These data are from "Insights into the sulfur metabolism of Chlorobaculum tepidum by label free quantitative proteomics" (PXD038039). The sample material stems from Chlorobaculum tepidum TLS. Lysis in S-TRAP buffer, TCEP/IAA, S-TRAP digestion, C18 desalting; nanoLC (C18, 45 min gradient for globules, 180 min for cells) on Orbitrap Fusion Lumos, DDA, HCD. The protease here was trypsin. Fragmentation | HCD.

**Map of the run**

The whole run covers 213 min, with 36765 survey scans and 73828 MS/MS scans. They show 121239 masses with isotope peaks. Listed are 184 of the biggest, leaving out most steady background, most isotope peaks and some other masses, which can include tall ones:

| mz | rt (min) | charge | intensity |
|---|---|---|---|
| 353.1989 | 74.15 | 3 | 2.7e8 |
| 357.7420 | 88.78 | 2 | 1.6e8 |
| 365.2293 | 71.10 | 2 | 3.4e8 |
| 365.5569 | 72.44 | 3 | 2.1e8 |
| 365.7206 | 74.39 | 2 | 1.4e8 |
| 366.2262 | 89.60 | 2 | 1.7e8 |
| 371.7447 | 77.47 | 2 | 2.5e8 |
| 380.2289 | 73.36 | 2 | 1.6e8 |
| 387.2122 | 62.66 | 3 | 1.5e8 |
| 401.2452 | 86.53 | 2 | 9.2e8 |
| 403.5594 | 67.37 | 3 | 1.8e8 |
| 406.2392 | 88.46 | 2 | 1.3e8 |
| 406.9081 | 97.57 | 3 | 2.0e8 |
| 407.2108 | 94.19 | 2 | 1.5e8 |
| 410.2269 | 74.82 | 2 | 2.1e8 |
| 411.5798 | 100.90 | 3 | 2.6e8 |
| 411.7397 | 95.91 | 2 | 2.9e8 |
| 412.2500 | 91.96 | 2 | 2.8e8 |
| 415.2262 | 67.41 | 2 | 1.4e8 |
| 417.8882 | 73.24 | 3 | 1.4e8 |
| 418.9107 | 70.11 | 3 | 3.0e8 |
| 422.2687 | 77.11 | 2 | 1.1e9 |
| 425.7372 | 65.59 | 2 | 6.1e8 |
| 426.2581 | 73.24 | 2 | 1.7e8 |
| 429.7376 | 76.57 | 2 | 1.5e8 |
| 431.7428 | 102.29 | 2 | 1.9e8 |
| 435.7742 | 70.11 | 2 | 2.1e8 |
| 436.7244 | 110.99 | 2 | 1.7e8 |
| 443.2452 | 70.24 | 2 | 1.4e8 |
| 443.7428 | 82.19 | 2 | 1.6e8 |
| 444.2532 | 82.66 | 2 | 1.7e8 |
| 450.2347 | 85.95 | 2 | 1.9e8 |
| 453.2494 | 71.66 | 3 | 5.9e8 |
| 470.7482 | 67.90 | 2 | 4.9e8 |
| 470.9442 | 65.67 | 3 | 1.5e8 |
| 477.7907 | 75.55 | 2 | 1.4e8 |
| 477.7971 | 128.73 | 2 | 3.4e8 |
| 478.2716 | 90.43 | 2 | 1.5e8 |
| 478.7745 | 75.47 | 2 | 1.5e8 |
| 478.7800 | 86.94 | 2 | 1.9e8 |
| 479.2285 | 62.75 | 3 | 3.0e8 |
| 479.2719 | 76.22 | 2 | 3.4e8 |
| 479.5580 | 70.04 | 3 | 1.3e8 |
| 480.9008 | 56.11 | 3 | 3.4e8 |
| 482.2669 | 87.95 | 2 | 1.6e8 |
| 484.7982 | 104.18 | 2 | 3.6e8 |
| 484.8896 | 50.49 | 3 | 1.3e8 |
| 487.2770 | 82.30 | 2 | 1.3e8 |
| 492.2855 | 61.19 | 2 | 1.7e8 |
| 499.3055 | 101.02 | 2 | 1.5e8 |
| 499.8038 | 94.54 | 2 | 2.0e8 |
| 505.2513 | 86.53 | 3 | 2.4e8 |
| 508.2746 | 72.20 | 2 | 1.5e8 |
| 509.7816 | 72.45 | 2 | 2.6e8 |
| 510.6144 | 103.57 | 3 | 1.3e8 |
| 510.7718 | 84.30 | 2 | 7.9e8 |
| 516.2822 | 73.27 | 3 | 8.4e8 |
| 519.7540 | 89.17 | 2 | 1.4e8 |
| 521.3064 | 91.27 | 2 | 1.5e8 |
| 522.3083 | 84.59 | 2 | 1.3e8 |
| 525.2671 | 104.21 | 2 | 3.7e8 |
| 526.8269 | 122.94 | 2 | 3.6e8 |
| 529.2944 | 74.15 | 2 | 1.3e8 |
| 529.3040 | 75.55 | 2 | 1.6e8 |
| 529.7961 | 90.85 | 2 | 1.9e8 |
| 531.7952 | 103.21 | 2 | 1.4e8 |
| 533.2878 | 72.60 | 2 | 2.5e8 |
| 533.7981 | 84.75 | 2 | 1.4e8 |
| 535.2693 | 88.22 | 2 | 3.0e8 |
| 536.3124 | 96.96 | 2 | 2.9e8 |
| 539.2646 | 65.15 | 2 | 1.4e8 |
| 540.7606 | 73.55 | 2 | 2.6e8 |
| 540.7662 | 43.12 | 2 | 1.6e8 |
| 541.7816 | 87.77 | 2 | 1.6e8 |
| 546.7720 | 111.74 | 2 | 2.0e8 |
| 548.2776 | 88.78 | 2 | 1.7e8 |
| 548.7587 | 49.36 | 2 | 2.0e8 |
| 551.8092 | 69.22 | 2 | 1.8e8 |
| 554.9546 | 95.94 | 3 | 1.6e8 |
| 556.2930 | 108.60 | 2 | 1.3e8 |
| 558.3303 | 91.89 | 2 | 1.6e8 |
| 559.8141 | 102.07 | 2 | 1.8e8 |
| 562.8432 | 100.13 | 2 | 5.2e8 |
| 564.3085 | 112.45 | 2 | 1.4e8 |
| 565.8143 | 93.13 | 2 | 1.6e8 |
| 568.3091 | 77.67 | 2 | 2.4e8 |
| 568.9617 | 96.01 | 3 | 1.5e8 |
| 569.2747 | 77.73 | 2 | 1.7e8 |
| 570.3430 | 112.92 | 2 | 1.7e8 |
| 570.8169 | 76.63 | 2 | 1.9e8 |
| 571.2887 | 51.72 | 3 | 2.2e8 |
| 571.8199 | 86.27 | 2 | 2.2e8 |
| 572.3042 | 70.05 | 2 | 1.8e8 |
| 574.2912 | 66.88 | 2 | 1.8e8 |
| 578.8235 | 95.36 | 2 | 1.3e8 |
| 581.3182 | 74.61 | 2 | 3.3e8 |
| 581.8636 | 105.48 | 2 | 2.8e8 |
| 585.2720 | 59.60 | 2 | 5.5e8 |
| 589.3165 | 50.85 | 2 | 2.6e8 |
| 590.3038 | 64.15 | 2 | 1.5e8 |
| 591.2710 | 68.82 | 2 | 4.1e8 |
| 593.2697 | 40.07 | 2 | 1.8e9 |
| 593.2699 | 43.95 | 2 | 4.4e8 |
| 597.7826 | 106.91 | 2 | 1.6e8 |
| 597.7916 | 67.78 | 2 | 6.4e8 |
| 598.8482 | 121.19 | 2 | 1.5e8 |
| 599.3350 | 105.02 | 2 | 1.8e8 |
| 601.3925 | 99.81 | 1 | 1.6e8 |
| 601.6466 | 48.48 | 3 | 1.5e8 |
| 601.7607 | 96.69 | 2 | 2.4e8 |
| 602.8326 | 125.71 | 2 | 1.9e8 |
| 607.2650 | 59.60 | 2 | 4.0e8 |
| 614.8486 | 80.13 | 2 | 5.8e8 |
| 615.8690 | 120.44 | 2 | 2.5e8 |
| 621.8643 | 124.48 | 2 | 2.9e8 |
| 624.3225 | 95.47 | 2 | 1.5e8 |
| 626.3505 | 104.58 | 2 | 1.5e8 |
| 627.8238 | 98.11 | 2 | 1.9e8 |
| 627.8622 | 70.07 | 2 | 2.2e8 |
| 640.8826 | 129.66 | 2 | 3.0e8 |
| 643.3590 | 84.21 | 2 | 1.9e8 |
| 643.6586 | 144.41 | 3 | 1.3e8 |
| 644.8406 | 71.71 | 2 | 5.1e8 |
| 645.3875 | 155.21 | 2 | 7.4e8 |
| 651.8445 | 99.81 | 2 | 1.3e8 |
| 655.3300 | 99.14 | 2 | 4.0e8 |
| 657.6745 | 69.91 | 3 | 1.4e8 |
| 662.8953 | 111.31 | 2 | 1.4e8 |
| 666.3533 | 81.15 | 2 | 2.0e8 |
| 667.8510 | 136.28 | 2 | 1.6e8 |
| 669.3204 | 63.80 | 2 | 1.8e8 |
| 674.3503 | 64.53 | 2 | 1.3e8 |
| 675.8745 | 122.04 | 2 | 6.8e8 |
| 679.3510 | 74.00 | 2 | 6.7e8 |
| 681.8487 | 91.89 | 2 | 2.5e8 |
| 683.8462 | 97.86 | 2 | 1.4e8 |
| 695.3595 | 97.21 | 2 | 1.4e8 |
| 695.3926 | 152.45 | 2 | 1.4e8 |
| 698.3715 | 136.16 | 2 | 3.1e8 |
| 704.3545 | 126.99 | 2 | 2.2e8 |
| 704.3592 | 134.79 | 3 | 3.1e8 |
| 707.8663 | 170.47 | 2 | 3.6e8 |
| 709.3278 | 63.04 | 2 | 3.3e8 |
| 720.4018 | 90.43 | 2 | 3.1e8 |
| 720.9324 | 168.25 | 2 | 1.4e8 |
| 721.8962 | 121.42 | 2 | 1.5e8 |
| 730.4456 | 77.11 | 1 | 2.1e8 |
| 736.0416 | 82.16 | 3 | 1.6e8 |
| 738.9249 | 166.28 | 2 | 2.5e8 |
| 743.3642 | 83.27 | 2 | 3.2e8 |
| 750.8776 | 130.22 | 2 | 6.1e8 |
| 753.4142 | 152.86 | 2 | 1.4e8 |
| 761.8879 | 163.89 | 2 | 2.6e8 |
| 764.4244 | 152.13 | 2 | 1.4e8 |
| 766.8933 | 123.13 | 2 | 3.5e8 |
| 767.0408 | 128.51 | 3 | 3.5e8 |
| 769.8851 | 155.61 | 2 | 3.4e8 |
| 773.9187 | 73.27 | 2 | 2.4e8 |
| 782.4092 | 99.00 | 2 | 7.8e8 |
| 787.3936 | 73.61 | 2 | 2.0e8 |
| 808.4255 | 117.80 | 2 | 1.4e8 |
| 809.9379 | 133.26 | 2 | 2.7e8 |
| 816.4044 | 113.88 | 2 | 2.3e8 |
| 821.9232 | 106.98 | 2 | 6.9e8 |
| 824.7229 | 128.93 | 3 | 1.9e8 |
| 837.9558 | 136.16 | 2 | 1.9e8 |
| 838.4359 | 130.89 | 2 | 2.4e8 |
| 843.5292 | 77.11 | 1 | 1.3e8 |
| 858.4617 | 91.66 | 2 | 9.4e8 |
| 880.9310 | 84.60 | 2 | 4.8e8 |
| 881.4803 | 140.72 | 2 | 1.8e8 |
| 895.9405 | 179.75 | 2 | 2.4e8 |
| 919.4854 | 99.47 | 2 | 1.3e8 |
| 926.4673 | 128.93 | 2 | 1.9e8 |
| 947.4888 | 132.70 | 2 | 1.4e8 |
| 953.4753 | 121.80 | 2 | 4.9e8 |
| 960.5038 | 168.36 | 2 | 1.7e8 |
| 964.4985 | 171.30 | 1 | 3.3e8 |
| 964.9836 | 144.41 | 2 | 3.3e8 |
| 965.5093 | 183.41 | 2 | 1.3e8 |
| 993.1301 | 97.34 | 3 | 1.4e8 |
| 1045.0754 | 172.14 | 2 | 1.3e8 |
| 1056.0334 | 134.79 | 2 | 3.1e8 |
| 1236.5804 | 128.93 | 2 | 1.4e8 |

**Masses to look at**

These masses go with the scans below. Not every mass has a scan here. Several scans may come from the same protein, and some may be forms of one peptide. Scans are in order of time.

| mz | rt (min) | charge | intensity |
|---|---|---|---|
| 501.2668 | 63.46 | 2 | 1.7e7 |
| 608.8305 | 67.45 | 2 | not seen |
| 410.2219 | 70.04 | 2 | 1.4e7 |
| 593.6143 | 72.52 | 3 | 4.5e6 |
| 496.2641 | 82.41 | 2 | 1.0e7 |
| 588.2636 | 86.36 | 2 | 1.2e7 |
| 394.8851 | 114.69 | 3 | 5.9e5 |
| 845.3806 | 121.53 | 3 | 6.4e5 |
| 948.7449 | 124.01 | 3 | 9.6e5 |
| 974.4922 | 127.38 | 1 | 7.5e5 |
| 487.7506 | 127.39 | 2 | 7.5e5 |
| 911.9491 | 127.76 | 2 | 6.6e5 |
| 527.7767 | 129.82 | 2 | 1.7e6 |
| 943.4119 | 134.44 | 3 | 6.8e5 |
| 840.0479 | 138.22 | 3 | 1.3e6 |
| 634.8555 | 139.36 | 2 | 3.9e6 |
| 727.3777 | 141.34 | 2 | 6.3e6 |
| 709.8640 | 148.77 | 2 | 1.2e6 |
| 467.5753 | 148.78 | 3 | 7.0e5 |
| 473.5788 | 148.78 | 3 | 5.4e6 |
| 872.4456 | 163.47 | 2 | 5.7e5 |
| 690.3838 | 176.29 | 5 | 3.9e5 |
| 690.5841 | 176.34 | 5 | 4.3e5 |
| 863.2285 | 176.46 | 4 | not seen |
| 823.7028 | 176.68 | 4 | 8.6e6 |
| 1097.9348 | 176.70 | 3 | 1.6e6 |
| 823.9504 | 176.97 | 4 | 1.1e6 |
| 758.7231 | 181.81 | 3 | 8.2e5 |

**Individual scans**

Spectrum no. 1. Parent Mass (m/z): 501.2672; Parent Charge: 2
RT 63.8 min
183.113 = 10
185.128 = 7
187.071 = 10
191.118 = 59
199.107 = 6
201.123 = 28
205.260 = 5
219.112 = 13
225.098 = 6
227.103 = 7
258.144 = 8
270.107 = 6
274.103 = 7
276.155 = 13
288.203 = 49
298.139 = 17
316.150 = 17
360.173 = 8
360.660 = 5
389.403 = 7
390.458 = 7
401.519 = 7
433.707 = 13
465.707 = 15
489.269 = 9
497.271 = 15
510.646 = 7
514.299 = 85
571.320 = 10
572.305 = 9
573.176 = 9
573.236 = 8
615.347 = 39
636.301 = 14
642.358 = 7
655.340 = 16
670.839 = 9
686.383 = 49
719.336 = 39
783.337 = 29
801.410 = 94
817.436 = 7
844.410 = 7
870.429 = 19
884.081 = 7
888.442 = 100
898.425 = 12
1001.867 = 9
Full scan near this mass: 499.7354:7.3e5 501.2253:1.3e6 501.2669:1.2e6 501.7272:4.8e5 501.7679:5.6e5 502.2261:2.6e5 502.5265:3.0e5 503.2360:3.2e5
What each peak is:
183.113  b2-H2O
187.071  internal-DA
199.107  internal-TP
201.123  b2
227.103  internal-PE
274.103  internal-SDA
288.203  y2
298.139  b3-H2O
316.150  b3
497.271  y4-NH3
514.299  y4
615.347  y5
686.383  y6
801.410  y7
870.429  y8-H2O
888.442  y8
Proposed sequence: LSDATPELR [0.99]
From: Methionine--tRNA ligase (metG, P59077)

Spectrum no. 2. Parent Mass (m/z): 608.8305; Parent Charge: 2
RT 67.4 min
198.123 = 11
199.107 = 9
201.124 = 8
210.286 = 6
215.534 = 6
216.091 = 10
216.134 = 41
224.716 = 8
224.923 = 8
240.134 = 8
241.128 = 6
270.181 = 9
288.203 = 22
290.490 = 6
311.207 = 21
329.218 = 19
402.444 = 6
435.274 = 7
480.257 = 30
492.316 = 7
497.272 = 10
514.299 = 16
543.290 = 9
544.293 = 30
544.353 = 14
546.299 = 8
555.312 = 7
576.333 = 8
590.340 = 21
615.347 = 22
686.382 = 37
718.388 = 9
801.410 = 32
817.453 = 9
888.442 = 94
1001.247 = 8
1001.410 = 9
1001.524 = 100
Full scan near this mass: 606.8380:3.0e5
Against scan 1, this peptide measures about 215.13 Da heavier. Recurring here: that scan's y2, y4, y5, y6, y7 and y8.
What each peak is:
198.123  b2-H2O
199.107  b2-NH3
201.124  internal-LS
216.134  b2
288.203  y2
311.207  b3-H2O
329.218  b3
497.272  y4-NH3
514.299  y4
615.347  y5
686.382  y6
801.410  y7
888.442  y8
1001.524  y9
Proposed sequence: SKLSDATPELR [0.99]
From: Methionine--tRNA ligase (metG, P59077)

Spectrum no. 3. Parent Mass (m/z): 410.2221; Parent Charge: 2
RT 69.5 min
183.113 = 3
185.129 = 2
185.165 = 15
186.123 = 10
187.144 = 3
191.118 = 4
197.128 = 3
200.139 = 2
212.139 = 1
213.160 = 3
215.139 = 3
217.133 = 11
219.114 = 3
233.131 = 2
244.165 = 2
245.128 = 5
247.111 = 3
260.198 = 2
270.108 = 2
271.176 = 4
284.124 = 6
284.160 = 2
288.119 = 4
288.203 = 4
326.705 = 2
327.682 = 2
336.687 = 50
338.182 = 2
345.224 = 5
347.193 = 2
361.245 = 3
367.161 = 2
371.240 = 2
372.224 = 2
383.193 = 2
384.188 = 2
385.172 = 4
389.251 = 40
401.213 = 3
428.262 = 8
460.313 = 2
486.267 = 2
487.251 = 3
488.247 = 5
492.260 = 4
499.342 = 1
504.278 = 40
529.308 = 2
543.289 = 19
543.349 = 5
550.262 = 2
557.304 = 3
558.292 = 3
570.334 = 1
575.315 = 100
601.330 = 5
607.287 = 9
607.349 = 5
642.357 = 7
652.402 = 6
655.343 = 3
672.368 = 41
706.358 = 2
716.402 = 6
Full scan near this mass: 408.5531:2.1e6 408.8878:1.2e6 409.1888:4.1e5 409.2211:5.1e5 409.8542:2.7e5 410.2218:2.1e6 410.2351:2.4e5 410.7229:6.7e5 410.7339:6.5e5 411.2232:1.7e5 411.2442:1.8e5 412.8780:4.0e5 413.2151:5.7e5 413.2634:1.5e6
What each peak is:
187.144  internal-TL-CO
197.128  internal-TL-H2O
215.139  internal-TL
217.133  a2
245.128  b2
270.108  internal-ADT-H2O
271.176  y2-NH3
284.124  internal-PAD
288.119  internal-ADT
288.203  y2
327.682  y6-H2O++
336.687  y6++
371.240  y3-H2O
372.224  y3-NH3
385.172  internal-PADT
389.251  y3
401.213  p-H2O++
486.267  y4-H2O
487.251  y4-NH3
504.278  y4
557.304  y5-H2O
558.292  y5-NH3
575.315  y5
655.343  y6-NH3
672.368  y6
Proposed sequence: FPADTLR [0.99]
From: Methionine--tRNA ligase (metG, P59077)

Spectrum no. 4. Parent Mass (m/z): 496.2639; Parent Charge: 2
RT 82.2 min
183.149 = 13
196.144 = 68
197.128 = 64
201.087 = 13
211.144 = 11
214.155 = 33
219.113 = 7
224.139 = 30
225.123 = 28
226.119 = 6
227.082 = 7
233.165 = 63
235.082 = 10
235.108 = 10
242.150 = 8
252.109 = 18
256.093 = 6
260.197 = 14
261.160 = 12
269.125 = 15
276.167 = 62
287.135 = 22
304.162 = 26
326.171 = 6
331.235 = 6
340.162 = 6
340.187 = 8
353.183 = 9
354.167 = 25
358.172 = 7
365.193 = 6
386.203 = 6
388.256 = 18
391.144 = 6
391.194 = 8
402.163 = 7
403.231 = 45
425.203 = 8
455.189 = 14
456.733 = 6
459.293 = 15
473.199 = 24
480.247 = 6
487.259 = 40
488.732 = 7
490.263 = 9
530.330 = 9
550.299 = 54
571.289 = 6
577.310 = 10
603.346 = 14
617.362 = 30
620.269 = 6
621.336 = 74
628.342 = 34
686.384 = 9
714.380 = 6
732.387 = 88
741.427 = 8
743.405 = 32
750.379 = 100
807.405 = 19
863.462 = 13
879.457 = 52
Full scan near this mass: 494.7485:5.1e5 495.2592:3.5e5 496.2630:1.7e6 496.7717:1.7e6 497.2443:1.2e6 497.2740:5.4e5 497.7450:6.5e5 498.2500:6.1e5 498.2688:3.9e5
What each peak is:
214.155  a2
224.139  b2-H2O
225.123  b2-NH3
242.150  b2
287.135  y2-NH3
304.162  y2
353.183  b3-H2O
354.167  b3-NH3
386.203  y3-NH3
403.231  y3
425.203  b4-NH3
487.259  p-H2O++
550.299  y4
571.289  b5-H2O
621.336  y5
750.379  y6
863.462  y7
Proposed sequence: QLEAFVER [0.99]
From: Methionine--tRNA ligase (metG, P59077)
Further peaks fit a co-eluting peptide: IFDSAAGAIK, charge 2, m/z 496.77; its peaks: y2 260.197, b2 261.160, y3 331.235, y4 388.256, y5 459.293, y6 530.330, y7 617.362, y8 732.387, y9 879.457

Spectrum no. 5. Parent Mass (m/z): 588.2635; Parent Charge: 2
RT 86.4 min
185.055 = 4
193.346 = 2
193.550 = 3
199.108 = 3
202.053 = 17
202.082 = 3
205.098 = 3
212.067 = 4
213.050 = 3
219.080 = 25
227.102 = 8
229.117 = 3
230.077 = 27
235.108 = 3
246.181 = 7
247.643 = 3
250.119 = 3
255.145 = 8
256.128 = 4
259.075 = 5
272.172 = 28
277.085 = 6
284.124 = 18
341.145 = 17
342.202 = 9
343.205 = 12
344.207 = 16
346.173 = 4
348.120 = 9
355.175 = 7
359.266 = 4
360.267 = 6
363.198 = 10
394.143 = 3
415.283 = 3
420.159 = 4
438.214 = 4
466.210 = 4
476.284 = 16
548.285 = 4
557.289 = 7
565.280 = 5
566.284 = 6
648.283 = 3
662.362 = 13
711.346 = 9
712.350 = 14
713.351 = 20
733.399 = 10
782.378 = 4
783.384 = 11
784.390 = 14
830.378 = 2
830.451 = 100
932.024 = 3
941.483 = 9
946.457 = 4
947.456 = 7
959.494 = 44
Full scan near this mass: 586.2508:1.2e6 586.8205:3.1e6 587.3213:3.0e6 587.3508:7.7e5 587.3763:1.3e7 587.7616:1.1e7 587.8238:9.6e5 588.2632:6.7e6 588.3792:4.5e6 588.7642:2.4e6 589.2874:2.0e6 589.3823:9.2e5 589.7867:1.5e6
What each peak is: none
Proposed sequence: no confident match

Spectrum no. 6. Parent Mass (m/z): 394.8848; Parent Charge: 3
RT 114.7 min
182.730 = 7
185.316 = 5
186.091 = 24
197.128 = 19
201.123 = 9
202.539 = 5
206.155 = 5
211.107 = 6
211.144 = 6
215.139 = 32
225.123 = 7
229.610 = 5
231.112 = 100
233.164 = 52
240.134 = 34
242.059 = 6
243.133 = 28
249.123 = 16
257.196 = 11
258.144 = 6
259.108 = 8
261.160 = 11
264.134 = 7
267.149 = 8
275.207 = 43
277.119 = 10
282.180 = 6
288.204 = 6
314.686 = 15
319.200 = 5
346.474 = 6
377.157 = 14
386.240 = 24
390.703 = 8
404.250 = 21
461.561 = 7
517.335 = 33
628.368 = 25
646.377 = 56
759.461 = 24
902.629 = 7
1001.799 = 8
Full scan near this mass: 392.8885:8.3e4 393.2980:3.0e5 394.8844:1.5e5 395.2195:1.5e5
What each peak is:
249.123  a2
257.196  y2-H2O
259.108  b2-H2O
275.207  y2
277.119  b2
314.686  y5-H2O++
386.240  y3-H2O
404.250  y3
517.335  y4
628.368  y5-H2O
646.377  y5
759.461  y6
Proposed sequence: EFFLEIEKK [0.99]
From: Methionine--tRNA ligase (metG, P59077)

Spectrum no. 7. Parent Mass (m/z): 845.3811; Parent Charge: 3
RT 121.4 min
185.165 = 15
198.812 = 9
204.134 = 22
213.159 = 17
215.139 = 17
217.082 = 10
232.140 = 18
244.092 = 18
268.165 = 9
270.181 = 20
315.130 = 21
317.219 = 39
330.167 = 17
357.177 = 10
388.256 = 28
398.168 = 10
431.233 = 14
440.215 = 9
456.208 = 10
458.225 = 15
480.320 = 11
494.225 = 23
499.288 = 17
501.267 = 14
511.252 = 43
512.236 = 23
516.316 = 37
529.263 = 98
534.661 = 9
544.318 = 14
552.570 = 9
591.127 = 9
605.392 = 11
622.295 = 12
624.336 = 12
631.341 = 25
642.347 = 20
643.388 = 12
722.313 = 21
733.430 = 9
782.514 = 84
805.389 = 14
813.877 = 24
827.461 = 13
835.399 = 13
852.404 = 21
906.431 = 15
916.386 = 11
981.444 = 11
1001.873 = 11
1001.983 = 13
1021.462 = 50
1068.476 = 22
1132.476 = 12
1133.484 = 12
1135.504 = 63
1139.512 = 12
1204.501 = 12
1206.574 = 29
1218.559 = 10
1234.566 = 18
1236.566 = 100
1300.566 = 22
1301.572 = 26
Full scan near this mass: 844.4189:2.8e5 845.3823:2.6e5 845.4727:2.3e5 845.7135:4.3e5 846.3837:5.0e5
What each peak is:
217.082  b2
232.140  y2
622.295  y5
722.313  b6
835.399  b7
852.404  y7-CH4SO
906.431  b8
981.444  y8-CH4SO
1021.462  b9
1068.476  y9-CH4SO
1132.476  y9
1133.484  y9 13C
1135.504  b10
1139.512  y10-CH4SO
1206.574  a11
1234.566  b11
1236.566  y11-CH4SO
1300.566  y11
1301.572  y11 13C
Proposed sequence: SEGRYELADNVPASEFM[+15.9949]NFEGR [0.99]
From: Methionine--tRNA ligase (metG, P59077)

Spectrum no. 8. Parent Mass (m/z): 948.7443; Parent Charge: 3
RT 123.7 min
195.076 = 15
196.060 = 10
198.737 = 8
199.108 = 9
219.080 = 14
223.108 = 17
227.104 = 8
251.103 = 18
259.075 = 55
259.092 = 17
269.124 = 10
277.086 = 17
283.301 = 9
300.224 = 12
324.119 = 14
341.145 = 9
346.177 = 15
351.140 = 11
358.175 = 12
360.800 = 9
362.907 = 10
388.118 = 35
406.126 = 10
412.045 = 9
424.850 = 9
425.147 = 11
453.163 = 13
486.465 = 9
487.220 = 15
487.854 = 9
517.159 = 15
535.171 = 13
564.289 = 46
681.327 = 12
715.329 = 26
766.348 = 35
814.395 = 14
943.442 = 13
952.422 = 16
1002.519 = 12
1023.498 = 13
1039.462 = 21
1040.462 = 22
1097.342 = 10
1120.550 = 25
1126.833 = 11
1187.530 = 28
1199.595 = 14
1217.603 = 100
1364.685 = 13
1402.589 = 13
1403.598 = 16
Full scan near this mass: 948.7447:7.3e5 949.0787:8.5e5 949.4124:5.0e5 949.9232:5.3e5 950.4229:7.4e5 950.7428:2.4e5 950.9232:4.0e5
What each peak is:
223.108  a2
251.103  b2
346.177  b3-H2O
564.289  y4
766.348  y6
952.422  y7
1039.462  y8
1040.462  y8 13C
1402.589  y11
1403.598  y11 13C
Proposed sequence: YSIAM[+15.9949]NYPENKDTDFSWSDFQNR [0.90]
From: Methionine--tRNA ligase (metG, P59077)

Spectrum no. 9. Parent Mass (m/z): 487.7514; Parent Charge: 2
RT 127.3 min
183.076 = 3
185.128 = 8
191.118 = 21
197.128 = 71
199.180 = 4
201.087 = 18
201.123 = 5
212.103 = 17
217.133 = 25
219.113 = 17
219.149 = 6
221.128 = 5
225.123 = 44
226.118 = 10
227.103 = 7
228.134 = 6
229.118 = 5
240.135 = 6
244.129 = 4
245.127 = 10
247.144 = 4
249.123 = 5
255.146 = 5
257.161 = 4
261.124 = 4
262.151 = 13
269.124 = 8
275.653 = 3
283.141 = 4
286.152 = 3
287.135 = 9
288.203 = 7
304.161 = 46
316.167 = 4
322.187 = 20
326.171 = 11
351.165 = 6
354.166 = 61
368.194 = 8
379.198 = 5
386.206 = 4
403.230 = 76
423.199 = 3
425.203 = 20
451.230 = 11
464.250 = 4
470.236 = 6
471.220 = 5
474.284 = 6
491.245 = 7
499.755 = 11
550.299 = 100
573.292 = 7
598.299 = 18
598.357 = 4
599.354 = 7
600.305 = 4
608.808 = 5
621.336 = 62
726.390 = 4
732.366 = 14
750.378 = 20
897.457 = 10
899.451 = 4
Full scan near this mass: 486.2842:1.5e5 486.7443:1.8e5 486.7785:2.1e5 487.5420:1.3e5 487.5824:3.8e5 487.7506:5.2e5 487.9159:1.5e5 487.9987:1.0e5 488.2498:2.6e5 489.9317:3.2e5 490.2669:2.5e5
Compared with scan 4, the neutral mass is about 17.02 Da lighter. Shared peaks include that scan's y2, y3, y4, y5 and y6. Moved by the same mass: scan 4's b2 to 225.123.
What each peak is:
183.076  internal-EA-H2O
191.118  internal-AF-CO
197.128  a2
201.087  internal-EA
201.123  internal-VE-CO
219.113  internal-AF
219.149  internal-FV-CO
225.123  b2
229.118  internal-VE
247.144  internal-FV
275.653  y4++
286.152  y2-H2O
287.135  y2-NH3
304.161  y2
326.171  a3
354.166  b3
386.206  y3-NH3
403.230  y3
425.203  b4
550.299  y4
621.336  y5
732.366  y6-H2O
750.378  y6
Proposed sequence: [-17.0265]-QLEAFVER [0.99]
From: Methionine--tRNA ligase (metG, P59077)

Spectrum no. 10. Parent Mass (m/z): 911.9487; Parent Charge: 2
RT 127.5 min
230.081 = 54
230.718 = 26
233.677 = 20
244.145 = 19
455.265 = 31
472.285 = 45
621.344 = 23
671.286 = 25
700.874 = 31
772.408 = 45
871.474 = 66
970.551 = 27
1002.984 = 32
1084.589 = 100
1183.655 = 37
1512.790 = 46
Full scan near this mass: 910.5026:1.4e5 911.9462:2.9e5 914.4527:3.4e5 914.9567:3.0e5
What each peak is:
455.265  y4-NH3
472.285  y4
772.408  y6
871.474  y7
970.551  y8
1084.589  y9
1183.655  y10
1512.790  y13
Proposed sequence: YM[+15.9949]NNTVNVVNWPLSR [0.99]
From: Dolichol-phosphate mannosyltransferase (CT2018, Q8KAY2)

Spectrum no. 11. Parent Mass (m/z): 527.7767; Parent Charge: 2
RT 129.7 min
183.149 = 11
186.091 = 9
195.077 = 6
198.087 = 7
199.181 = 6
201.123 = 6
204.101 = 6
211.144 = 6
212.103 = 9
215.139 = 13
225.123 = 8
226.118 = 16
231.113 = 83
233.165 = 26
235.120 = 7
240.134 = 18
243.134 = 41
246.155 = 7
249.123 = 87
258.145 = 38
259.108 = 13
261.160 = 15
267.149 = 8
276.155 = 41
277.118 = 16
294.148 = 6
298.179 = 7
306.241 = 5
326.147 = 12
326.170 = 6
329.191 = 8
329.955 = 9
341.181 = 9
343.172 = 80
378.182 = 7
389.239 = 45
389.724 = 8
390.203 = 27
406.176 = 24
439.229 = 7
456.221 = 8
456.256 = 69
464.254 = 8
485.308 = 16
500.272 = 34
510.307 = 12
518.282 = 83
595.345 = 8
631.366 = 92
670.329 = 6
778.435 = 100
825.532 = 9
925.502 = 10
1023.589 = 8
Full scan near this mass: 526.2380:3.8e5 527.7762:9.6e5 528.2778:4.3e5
Compared with scan 6, this peptide measures about 128.09 Da lighter. Shared peaks include that scan's b2. Moved by the same mass: that scan's y3 to 276.155 (y2 here), y4 to 389.239 (y3 here), y5 to 518.282 (y4 here), y6 to 631.366 (y5 here).
What each peak is:
215.139  internal-LE-CO
225.123  internal-LE-H2O
233.165  internal-FL-CO
243.134  internal-LE
249.123  a2
258.145  y2-H2O
259.108  b2-H2O
261.160  internal-FL
276.155  y2
277.118  b2
389.239  y3
389.724  y6++
390.203  internal-FLE
406.176  b3-H2O
500.272  y4-H2O
518.282  y4
631.366  y5
778.435  y6
925.502  y7
Proposed sequence: EFFLEIEK [0.99]
From: Methionine--tRNA ligase (metG, P59077)

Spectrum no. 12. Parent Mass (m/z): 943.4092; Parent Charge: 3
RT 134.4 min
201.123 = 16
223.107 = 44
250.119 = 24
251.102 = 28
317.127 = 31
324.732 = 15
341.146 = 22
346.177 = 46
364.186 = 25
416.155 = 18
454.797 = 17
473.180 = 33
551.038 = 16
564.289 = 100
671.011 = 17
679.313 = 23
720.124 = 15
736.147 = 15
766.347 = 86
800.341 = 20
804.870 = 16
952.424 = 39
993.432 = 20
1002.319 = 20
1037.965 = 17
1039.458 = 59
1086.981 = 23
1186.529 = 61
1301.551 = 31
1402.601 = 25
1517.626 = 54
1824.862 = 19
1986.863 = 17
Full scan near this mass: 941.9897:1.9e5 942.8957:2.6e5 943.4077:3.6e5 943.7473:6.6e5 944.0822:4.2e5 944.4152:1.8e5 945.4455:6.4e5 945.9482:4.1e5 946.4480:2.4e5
Relative to scan 8, the neutral mass is about 16.01 Da lighter. The peaks in common include scan 8's b2, y4, y6, y7, y8 and y11.
What each peak is:
201.123  internal-SI
223.107  a2
251.102  b2
317.127  internal-AMN
341.146  internal-PEN
346.177  b3-H2O
364.186  b3
564.289  y4
679.313  y5
766.347  y6
952.424  y7
993.432  y16++
1039.458  y8
1186.529  y9
1301.551  y10
1402.601  y11
1517.626  y12
Proposed sequence: YSIAMNYPENKDTDFSWSDFQNR [0.99]
From: Methionine--tRNA ligase (metG, P59077)

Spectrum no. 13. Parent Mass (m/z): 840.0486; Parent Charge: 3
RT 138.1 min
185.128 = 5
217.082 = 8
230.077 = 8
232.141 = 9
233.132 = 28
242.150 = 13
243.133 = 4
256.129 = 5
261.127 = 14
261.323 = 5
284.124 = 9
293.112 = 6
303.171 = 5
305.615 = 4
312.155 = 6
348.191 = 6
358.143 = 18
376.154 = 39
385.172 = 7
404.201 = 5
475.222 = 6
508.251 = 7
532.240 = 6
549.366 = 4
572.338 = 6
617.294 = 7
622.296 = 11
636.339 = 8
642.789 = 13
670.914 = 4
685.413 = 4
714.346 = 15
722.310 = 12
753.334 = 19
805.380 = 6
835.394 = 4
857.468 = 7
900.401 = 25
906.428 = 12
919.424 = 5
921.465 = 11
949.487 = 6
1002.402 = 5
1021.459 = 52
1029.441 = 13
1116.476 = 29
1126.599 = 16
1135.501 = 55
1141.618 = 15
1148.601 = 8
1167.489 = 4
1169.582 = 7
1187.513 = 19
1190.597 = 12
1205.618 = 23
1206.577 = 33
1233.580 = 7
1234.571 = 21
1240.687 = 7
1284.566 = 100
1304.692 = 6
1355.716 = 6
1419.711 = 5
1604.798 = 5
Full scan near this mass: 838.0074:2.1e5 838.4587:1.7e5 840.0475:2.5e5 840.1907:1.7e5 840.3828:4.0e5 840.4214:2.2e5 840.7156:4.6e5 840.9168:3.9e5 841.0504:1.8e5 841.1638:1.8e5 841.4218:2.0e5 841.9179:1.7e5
Against scan 7, this peptide measures about 16.00 Da lighter. Recurring here: that scan's b6, b7, b8, b9, b10, b11, y2 and y5. Moved by the same mass: that scan's y9 to 1116.476, y11 to 1284.566.
What each peak is:
185.128  internal-LA
217.082  b2
230.077  internal-DN
232.141  y2
243.133  internal-EL
256.129  internal-PAS
293.112  internal-YE
385.172  internal-PASE
508.251  y4
622.296  y5
642.789  y11++
722.310  b6
753.334  y6
835.394  b7
900.401  y7
906.428  b8
1021.459  b9
1029.441  y8
1116.476  y9
1135.501  b10
1187.513  y10
1206.577  a11
1234.571  b11
1284.566  y11
Proposed sequence: SEGRYELADNVPASEFMNFEGR [0.99]
From: Methionine--tRNA ligase (metG, P59077)
Further peaks fit a co-eluting peptide: M[+15.9949]IDVGGGIGDISAAM[+15.9949]LK, charge 2, m/z 840.42; its peaks: b2 261.127, b3 376.154, b4 475.222, b5 532.240, y6 636.339, y9 921.465, y12 1148.601, y13 1205.618, y14 1304.692, y15 1419.711

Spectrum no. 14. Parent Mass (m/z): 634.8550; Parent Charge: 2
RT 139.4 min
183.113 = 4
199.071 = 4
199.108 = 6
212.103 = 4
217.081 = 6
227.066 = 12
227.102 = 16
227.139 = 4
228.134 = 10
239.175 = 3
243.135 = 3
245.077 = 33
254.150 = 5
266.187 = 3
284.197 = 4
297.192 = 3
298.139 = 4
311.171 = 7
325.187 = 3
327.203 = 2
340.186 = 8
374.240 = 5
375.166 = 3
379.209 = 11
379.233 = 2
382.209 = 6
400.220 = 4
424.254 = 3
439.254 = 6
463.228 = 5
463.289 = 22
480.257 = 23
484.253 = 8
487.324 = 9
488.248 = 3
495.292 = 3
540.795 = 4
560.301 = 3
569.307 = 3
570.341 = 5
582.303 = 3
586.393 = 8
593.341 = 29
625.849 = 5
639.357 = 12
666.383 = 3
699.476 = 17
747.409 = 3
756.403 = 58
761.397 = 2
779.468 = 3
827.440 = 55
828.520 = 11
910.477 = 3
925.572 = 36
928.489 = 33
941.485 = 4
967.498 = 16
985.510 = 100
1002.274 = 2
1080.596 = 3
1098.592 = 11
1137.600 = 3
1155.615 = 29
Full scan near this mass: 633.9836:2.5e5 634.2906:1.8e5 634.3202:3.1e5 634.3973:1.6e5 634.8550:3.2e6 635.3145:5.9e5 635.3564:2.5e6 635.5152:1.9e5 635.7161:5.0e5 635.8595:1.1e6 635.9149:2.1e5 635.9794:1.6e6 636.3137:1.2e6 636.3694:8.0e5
What each peak is:
228.134  internal-GLG
266.187  b3-H2O
284.197  b3
379.209  y3
424.254  b5-H2O
463.228  y4-NH3
480.257  y4
484.253  y9-H2O++
495.292  b6-H2O
540.795  y10-H2O++
569.307  y11-H2O++
593.341  y5
625.849  p-H2O++
756.403  y6
827.440  y7
910.477  y8-H2O
928.489  y8
967.498  y9-H2O
985.510  y9
1098.592  y10
1137.600  y11-H2O
1155.615  y11
Proposed sequence: LGLGTAYLTGFR [0.99]
From: Dolichol-phosphate mannosyltransferase (CT2018, Q8KAY2)

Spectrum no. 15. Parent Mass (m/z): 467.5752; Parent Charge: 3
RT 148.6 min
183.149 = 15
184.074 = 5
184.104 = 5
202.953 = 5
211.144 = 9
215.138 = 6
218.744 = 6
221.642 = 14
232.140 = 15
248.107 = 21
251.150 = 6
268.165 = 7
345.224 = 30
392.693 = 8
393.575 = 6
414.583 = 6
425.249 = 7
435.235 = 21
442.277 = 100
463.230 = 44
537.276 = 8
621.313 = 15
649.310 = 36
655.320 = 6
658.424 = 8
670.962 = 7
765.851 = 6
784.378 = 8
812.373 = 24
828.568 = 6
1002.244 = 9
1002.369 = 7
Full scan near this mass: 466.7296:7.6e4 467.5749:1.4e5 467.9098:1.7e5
What each peak is:
183.149  internal-PL-CO
211.144  internal-PL
215.138  internal-TL
221.642  y4++
232.140  y2
251.150  internal-LH
268.165  internal-PLG
345.224  y3
425.249  y4-NH3
435.235  a4
442.277  y4
463.230  b4
621.313  a5
649.310  b5
784.378  a6
812.373  b6
Proposed sequence: [-18.0106]-ETLHWYFPLGR [0.70]
From: Methionine--tRNA ligase (metG, P59077), if the peptide is right

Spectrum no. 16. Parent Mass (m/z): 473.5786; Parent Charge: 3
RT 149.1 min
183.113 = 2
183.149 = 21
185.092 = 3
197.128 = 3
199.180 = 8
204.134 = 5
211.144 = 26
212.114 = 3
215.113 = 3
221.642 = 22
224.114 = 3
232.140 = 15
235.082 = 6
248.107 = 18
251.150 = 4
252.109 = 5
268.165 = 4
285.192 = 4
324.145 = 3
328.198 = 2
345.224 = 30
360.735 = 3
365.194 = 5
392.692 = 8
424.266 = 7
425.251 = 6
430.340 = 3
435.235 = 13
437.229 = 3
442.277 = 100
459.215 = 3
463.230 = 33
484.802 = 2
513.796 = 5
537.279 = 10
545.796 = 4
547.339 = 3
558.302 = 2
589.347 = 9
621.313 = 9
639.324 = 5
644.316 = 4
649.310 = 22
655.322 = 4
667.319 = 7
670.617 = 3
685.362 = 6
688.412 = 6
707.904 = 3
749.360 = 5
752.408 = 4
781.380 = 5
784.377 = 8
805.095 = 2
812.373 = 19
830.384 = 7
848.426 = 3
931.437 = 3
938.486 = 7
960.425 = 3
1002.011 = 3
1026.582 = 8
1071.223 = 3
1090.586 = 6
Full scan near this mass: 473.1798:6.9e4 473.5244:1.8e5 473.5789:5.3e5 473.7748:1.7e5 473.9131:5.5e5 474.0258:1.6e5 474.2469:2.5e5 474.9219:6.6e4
What each peak is:
183.149  internal-PL-CO
211.144  internal-PL
215.113  y2-NH3
221.642  y4++
232.140  y2
251.150  internal-LH
268.165  internal-PLG
324.145  internal-HW
328.198  y3-NH3
345.224  y3
424.266  y4-H2O
425.251  y4-NH3
437.229  internal-LHW
442.277  y4
463.230  b4-H2O
589.347  y5
639.324  a5
649.310  b5-H2O
667.319  b5
752.408  y6
812.373  b6-H2O
830.384  b6
938.486  y7
Proposed sequence: ETLHWYFPLGR [0.99]
From: Methionine--tRNA ligase (metG, P59077)
Further peaks fit a co-eluting peptide: ILNHPLIPLVHHGM[+15.9949]VGK, charge 4, m/z 473.52; its peaks: y2 204.134, y6 644.316, b6 688.412, y7 781.380, y10 1090.586

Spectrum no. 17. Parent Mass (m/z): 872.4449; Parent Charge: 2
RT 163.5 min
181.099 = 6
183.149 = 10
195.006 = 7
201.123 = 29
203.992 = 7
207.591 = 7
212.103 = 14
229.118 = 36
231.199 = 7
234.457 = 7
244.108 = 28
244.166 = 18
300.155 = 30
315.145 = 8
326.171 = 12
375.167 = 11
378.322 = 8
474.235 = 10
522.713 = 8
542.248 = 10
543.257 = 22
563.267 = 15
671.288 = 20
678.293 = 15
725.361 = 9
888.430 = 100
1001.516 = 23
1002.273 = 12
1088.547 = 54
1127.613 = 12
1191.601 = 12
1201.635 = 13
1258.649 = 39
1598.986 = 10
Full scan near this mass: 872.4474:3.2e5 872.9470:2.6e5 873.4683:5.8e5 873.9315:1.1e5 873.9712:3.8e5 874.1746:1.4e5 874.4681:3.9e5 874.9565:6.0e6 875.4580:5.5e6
What each peak is:
201.123  a2
229.118  b2
244.108  internal-WG
300.155  b3
315.145  internal-AWG
326.171  internal-PLD
542.248  internal-PLDSE
543.257  b5
563.267  y5
671.288  internal-PLDSEE
678.293  y6
725.361  b7-H2O
888.430  y8
1001.516  y9
1088.547  y10
1201.635  y11
1258.649  y12
Proposed sequence: DLAWGISLPLDSEEAK [0.99]
From: Methionine--tRNA ligase (metG, P59077)

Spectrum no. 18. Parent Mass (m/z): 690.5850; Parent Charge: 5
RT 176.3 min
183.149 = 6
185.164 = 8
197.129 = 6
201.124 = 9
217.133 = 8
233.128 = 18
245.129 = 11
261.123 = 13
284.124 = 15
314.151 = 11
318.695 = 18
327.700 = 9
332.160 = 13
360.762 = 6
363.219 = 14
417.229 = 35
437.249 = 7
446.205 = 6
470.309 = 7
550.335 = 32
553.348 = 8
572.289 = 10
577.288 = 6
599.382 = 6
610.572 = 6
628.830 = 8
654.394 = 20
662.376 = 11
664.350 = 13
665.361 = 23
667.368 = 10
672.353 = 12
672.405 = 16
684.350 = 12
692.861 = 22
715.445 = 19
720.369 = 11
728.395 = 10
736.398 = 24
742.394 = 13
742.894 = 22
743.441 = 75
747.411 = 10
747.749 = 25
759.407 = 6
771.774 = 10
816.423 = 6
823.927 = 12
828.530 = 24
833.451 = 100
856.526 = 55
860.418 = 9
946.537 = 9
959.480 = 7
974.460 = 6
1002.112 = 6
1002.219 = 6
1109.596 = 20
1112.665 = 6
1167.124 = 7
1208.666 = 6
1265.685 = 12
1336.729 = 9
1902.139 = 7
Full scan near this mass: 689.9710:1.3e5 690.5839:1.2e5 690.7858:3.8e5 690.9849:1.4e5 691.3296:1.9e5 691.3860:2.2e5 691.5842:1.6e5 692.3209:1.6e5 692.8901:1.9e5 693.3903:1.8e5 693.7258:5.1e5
What each peak is:
197.129  internal-PV
201.124  internal-VT
233.128  internal-PY-CO
261.123  internal-PY
284.124  internal-PAD
327.700  b6-H2O++
332.160  internal-PYA
363.219  b7-H2O++
417.229  y7++
437.249  y3
446.205  internal-PYAN
470.309  b4
550.335  y4
553.348  b5-H2O
654.394  b6-H2O
665.361  y5
672.405  b6
715.445  a7
728.395  b14++
736.398  y6
743.441  b7
747.411  b22+++
747.749  b22+++ 13C
816.423  y7-NH3
828.530  a8
833.451  y7
856.526  b8
946.537  y8
1109.596  y9
1208.666  y10
1265.685  y11
1336.729  y12
Proposed sequence: RTLVTTALPYANGPVHLGHLAGVYLPADIYVR via the M+1 peak [0.80]; else RTLVTTALPYAN[+0.9840]GPVHLGHLAGVYLPADIYVR [0.10]
From: Methionine--tRNA ligase (metG, P59077)

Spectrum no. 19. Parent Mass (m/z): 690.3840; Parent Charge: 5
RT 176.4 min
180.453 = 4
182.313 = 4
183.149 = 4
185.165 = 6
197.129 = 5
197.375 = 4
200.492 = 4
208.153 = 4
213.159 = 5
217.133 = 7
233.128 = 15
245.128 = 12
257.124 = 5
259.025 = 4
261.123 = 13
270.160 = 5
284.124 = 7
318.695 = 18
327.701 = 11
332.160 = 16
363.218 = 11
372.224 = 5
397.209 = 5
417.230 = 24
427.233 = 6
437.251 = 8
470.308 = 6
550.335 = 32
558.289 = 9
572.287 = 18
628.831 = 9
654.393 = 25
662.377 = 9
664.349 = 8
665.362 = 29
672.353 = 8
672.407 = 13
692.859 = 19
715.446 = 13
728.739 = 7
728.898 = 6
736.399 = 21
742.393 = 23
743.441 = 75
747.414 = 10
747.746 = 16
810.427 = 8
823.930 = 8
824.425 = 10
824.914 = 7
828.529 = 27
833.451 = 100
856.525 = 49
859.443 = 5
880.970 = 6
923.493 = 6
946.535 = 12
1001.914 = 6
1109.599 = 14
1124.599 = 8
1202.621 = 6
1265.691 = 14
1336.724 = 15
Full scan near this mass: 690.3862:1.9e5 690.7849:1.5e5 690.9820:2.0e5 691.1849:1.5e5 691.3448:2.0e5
What each peak is:
185.165  internal-LV-CO
197.129  internal-PV
213.159  internal-LV
233.128  internal-PY-CO
261.123  internal-PY
284.124  internal-PAD
327.701  b6-H2O++
332.160  internal-PYA
363.218  b7-H2O++
372.224  b7++
397.209  internal-LPAD
417.230  y7++
437.251  y3
470.308  b4
550.335  y4
654.393  b6-H2O
665.362  y5
672.407  b6
715.446  a7
736.399  y6
743.441  b7
747.414  b22+++
747.746  b22+++ 13C
828.529  a8
833.451  y7
856.525  b8
946.535  y8
1109.599  y9
1265.691  y11
1336.724  y12
Proposed sequence: RTLVTTALPYANGPVHLGHLAGVYLPADIYVR [0.90]
From: Methionine--tRNA ligase (metG, P59077)

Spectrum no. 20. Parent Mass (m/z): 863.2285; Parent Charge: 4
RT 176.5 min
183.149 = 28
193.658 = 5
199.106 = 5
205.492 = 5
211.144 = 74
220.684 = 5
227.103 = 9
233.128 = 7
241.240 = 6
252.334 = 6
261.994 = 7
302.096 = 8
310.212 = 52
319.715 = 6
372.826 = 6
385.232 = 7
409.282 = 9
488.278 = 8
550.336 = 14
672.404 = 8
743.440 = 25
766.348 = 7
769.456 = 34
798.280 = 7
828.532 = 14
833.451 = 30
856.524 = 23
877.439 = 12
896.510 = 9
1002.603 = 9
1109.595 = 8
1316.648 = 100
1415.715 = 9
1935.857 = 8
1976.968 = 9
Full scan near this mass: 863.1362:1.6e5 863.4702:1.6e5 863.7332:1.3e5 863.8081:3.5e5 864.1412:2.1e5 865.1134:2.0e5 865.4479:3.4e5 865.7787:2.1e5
What each peak is:
550.336  y4
672.404  b6
743.440  b7
828.532  a8
833.451  y7
856.524  b8
1109.595  y9
Proposed sequence: RTLVTTALPYANGPVHLGHLAGVYLPADIYVR via the M+2 peak [0.50]; else RTLVTTALPYAN[+0.9840]GPVHLGHLAGVYLPADIYVR via the M+1 peak [0.10]
From: Methionine--tRNA ligase (metG, P59077), if the peptide is right

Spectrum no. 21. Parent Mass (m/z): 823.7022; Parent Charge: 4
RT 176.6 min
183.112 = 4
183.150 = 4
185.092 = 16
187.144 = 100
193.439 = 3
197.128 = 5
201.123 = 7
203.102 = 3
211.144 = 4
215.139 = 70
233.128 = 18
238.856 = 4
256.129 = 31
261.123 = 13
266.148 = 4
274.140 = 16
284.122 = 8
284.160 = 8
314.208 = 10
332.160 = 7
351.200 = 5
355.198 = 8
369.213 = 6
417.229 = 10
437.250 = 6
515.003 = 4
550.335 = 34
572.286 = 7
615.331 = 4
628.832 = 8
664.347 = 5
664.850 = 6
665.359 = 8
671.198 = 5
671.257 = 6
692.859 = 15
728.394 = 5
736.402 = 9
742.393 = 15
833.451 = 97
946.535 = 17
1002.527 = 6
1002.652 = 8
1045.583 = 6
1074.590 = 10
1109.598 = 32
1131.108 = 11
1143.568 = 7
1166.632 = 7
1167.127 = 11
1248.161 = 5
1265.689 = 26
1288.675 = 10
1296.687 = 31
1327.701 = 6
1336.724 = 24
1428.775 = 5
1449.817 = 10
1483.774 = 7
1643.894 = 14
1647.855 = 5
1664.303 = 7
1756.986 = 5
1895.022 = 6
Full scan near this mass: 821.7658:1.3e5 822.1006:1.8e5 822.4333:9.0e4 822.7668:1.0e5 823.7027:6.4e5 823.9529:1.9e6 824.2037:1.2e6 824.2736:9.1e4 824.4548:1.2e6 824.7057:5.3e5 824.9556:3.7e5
Against scan 19, the neutral mass is about 156.10 Da lighter. Shared peaks include that scan's y5, y6, y7, y7++, y8, y9, y11 and y12. Moved by the same mass: scan 19's b4 to 314.208 (b3 here).
What each peak is:
183.112  internal-VT-H2O
183.150  internal-LP-CO
185.092  internal-TT-H2O
187.144  a2
197.128  b2-H2O
201.123  internal-VT
203.102  internal-TT
211.144  internal-LP
215.139  b2
233.128  internal-PY-CO
256.129  internal-TTA-H2O
261.123  internal-PY
274.140  internal-TTA
284.122  internal-PAD
314.208  b3
332.160  internal-PYA
417.229  y7++
437.250  y3
550.335  y4
665.359  y5
736.402  y6
833.451  y7
946.535  y8
1045.583  y19++
1109.598  y9
1131.108  y21++
1166.632  y22++
1167.127  y22++ 13C
1248.161  y23++
1265.689  y11
1296.687  y24++
1336.724  y12
1449.817  y13
1643.894  y15
1756.986  y16
Proposed sequence: TLVTTALPYANGPVHLGHLAGVYLPADIYVR [0.99]
From: Methionine--tRNA ligase (metG, P59077)

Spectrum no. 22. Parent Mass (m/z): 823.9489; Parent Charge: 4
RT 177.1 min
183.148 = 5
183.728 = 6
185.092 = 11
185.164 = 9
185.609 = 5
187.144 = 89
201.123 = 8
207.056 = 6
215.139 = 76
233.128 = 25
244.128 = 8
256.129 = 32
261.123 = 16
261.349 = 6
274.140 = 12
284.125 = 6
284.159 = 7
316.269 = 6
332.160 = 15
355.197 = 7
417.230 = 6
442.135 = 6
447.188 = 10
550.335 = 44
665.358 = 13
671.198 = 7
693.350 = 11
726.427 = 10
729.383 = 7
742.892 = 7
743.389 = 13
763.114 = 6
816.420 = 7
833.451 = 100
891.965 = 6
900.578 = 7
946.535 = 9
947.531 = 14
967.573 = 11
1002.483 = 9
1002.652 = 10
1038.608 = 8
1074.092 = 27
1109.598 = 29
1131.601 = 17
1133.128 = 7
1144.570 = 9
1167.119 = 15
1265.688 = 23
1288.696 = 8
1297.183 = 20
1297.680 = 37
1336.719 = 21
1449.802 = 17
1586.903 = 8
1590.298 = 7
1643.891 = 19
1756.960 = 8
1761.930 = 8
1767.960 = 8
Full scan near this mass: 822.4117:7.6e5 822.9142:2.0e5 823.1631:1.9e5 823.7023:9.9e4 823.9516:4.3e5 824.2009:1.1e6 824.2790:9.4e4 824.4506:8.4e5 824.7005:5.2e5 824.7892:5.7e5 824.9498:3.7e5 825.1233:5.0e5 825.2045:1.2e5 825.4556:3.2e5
Relative to scan 21, this peptide measures about 0.99 Da heavier. Shared peaks include scan 21's y7++, y8, y9, y11, y12, y13, y15 and y16. Moved by the same mass, divided by the ion's charge: that scan's y21++ to 1131.601, y22++ to 1167.119, y24++ to 1297.183.
What each peak is:
187.144  a2
201.123  internal-VT
215.139  b2
233.128  internal-PY-CO
256.129  internal-TTA-H2O
261.123  internal-PY
274.140  internal-TTA
284.125  internal-PAD
332.160  internal-PYA
417.230  y7++
447.188  internal-PYAN[+0.9840]
550.335  y4
665.358  y5
816.420  y7-NH3
833.451  y7
946.535  y8
947.531  y17++
1074.092  y20++
1109.598  y9
1131.601  y21++
1167.119  y22++
1265.688  y11
1297.183  y24++
1297.680  y24++ 13C
1336.719  y12
1449.802  y13
1643.891  y15
1756.960  y16
Proposed sequence: TLVTTALPYAN[+0.9840]GPVHLGHLAGVYLPADIYVR [0.98]
From: Methionine--tRNA ligase (metG, P59077)

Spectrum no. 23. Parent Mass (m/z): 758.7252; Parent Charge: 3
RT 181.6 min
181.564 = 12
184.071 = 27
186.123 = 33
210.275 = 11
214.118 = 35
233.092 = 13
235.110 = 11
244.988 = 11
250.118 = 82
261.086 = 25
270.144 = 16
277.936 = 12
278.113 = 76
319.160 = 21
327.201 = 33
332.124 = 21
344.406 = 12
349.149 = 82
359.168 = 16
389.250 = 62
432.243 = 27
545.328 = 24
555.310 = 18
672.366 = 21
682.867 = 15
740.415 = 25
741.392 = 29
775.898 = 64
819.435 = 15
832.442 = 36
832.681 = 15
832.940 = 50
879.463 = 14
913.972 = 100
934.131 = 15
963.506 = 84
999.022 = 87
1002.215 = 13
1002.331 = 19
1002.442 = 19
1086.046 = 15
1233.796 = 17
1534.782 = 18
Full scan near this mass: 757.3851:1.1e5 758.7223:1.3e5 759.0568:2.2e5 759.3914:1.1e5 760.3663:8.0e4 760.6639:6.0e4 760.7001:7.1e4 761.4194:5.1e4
What each peak is:
186.123  y3-H2O++
250.118  a2
261.086  b2-NH3
278.113  b2
332.124  b3-NH3
349.149  b3
389.250  y3
672.366  y6
682.867  y11++
775.898  y13++
819.435  y7
832.442  y14++
832.940  y14++ 13C
913.972  y15++
963.506  y16++
999.022  y17++
Proposed sequence: NYAVYLGEFLERFPADTLR [0.99]
From: Methionine--tRNA ligase (metG, P59077)

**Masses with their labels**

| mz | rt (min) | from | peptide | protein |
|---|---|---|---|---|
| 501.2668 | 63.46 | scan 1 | LSDATPELR | metG |
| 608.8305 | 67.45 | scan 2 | SKLSDATPELR | metG |
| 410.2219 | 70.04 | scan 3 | FPADTLR | metG |
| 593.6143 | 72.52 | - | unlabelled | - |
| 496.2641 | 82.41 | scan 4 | QLEAFVER | metG |
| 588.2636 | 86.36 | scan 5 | unlabelled | - |
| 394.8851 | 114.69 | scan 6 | EFFLEIEKK | metG |
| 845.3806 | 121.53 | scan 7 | SEGRYELADNVPASEFM[+15.9949]NFEGR | metG |
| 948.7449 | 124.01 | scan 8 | YSIAM[+15.9949]NYPENKDTDFSWSDFQNR | metG |
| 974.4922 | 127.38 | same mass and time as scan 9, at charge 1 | [-17.0265]-QLEAFVER | metG |
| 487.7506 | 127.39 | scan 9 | [-17.0265]-QLEAFVER | metG |
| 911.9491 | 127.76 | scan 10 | YM[+15.9949]NNTVNVVNWPLSR | Dolichol-phosphate mannosyltransferase (Q8KAY2) |
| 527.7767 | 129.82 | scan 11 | EFFLEIEK | metG |
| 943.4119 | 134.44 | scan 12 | YSIAMNYPENKDTDFSWSDFQNR | metG |
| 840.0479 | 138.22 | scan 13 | SEGRYELADNVPASEFMNFEGR | metG |
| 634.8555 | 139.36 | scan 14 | LGLGTAYLTGFR | Dolichol-phosphate mannosyltransferase (Q8KAY2) |
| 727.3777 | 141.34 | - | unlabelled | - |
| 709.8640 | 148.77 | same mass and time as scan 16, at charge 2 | ETLHWYFPLGR | metG |
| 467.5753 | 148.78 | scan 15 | [-18.0106]-ETLHWYFPLGR (uncertain) | metG, if the peptide is right |
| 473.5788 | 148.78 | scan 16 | ETLHWYFPLGR | metG |
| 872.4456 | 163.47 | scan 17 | DLAWGISLPLDSEEAK | metG |
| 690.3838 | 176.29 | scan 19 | RTLVTTALPYANGPVHLGHLAGVYLPADIYVR | metG |
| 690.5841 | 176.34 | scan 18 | RTLVTTALPYANGPVHLGHLAGVYLPADIYVR via the M+1 peak (uncertain) | metG |
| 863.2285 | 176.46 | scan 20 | RTLVTTALPYANGPVHLGHLAGVYLPADIYVR via the M+2 peak (uncertain) | metG, if the peptide is right |
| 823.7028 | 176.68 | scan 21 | TLVTTALPYANGPVHLGHLAGVYLPADIYVR | metG |
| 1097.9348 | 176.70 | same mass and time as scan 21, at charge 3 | TLVTTALPYANGPVHLGHLAGVYLPADIYVR | metG |
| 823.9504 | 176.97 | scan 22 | TLVTTALPYAN[+0.9840]GPVHLGHLAGVYLPADIYVR | metG |
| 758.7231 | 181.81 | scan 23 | NYAVYLGEFLERFPADTLR | metG |

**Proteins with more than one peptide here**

- Scans 1, 2, 3, 4, 6, 7, 8, 9, 11, 12, 13, 16, 17, 18, 19, 21, 22 and 23: 13 peptides of Methionine--tRNA ligase (metG, P59077). These scans cover residues 7-38, 110-118, 177-198, 202-209, 238-253, 323-344 and 351-392 of its 703 residues. Scans 15 and 20 may belong here too.
- Scans 10 and 14: 2 peptides of Dolichol-phosphate mannosyltransferase (CT2018, Q8KAY2). These scans cover residues 70-81 and 123-137 of its 242 residues.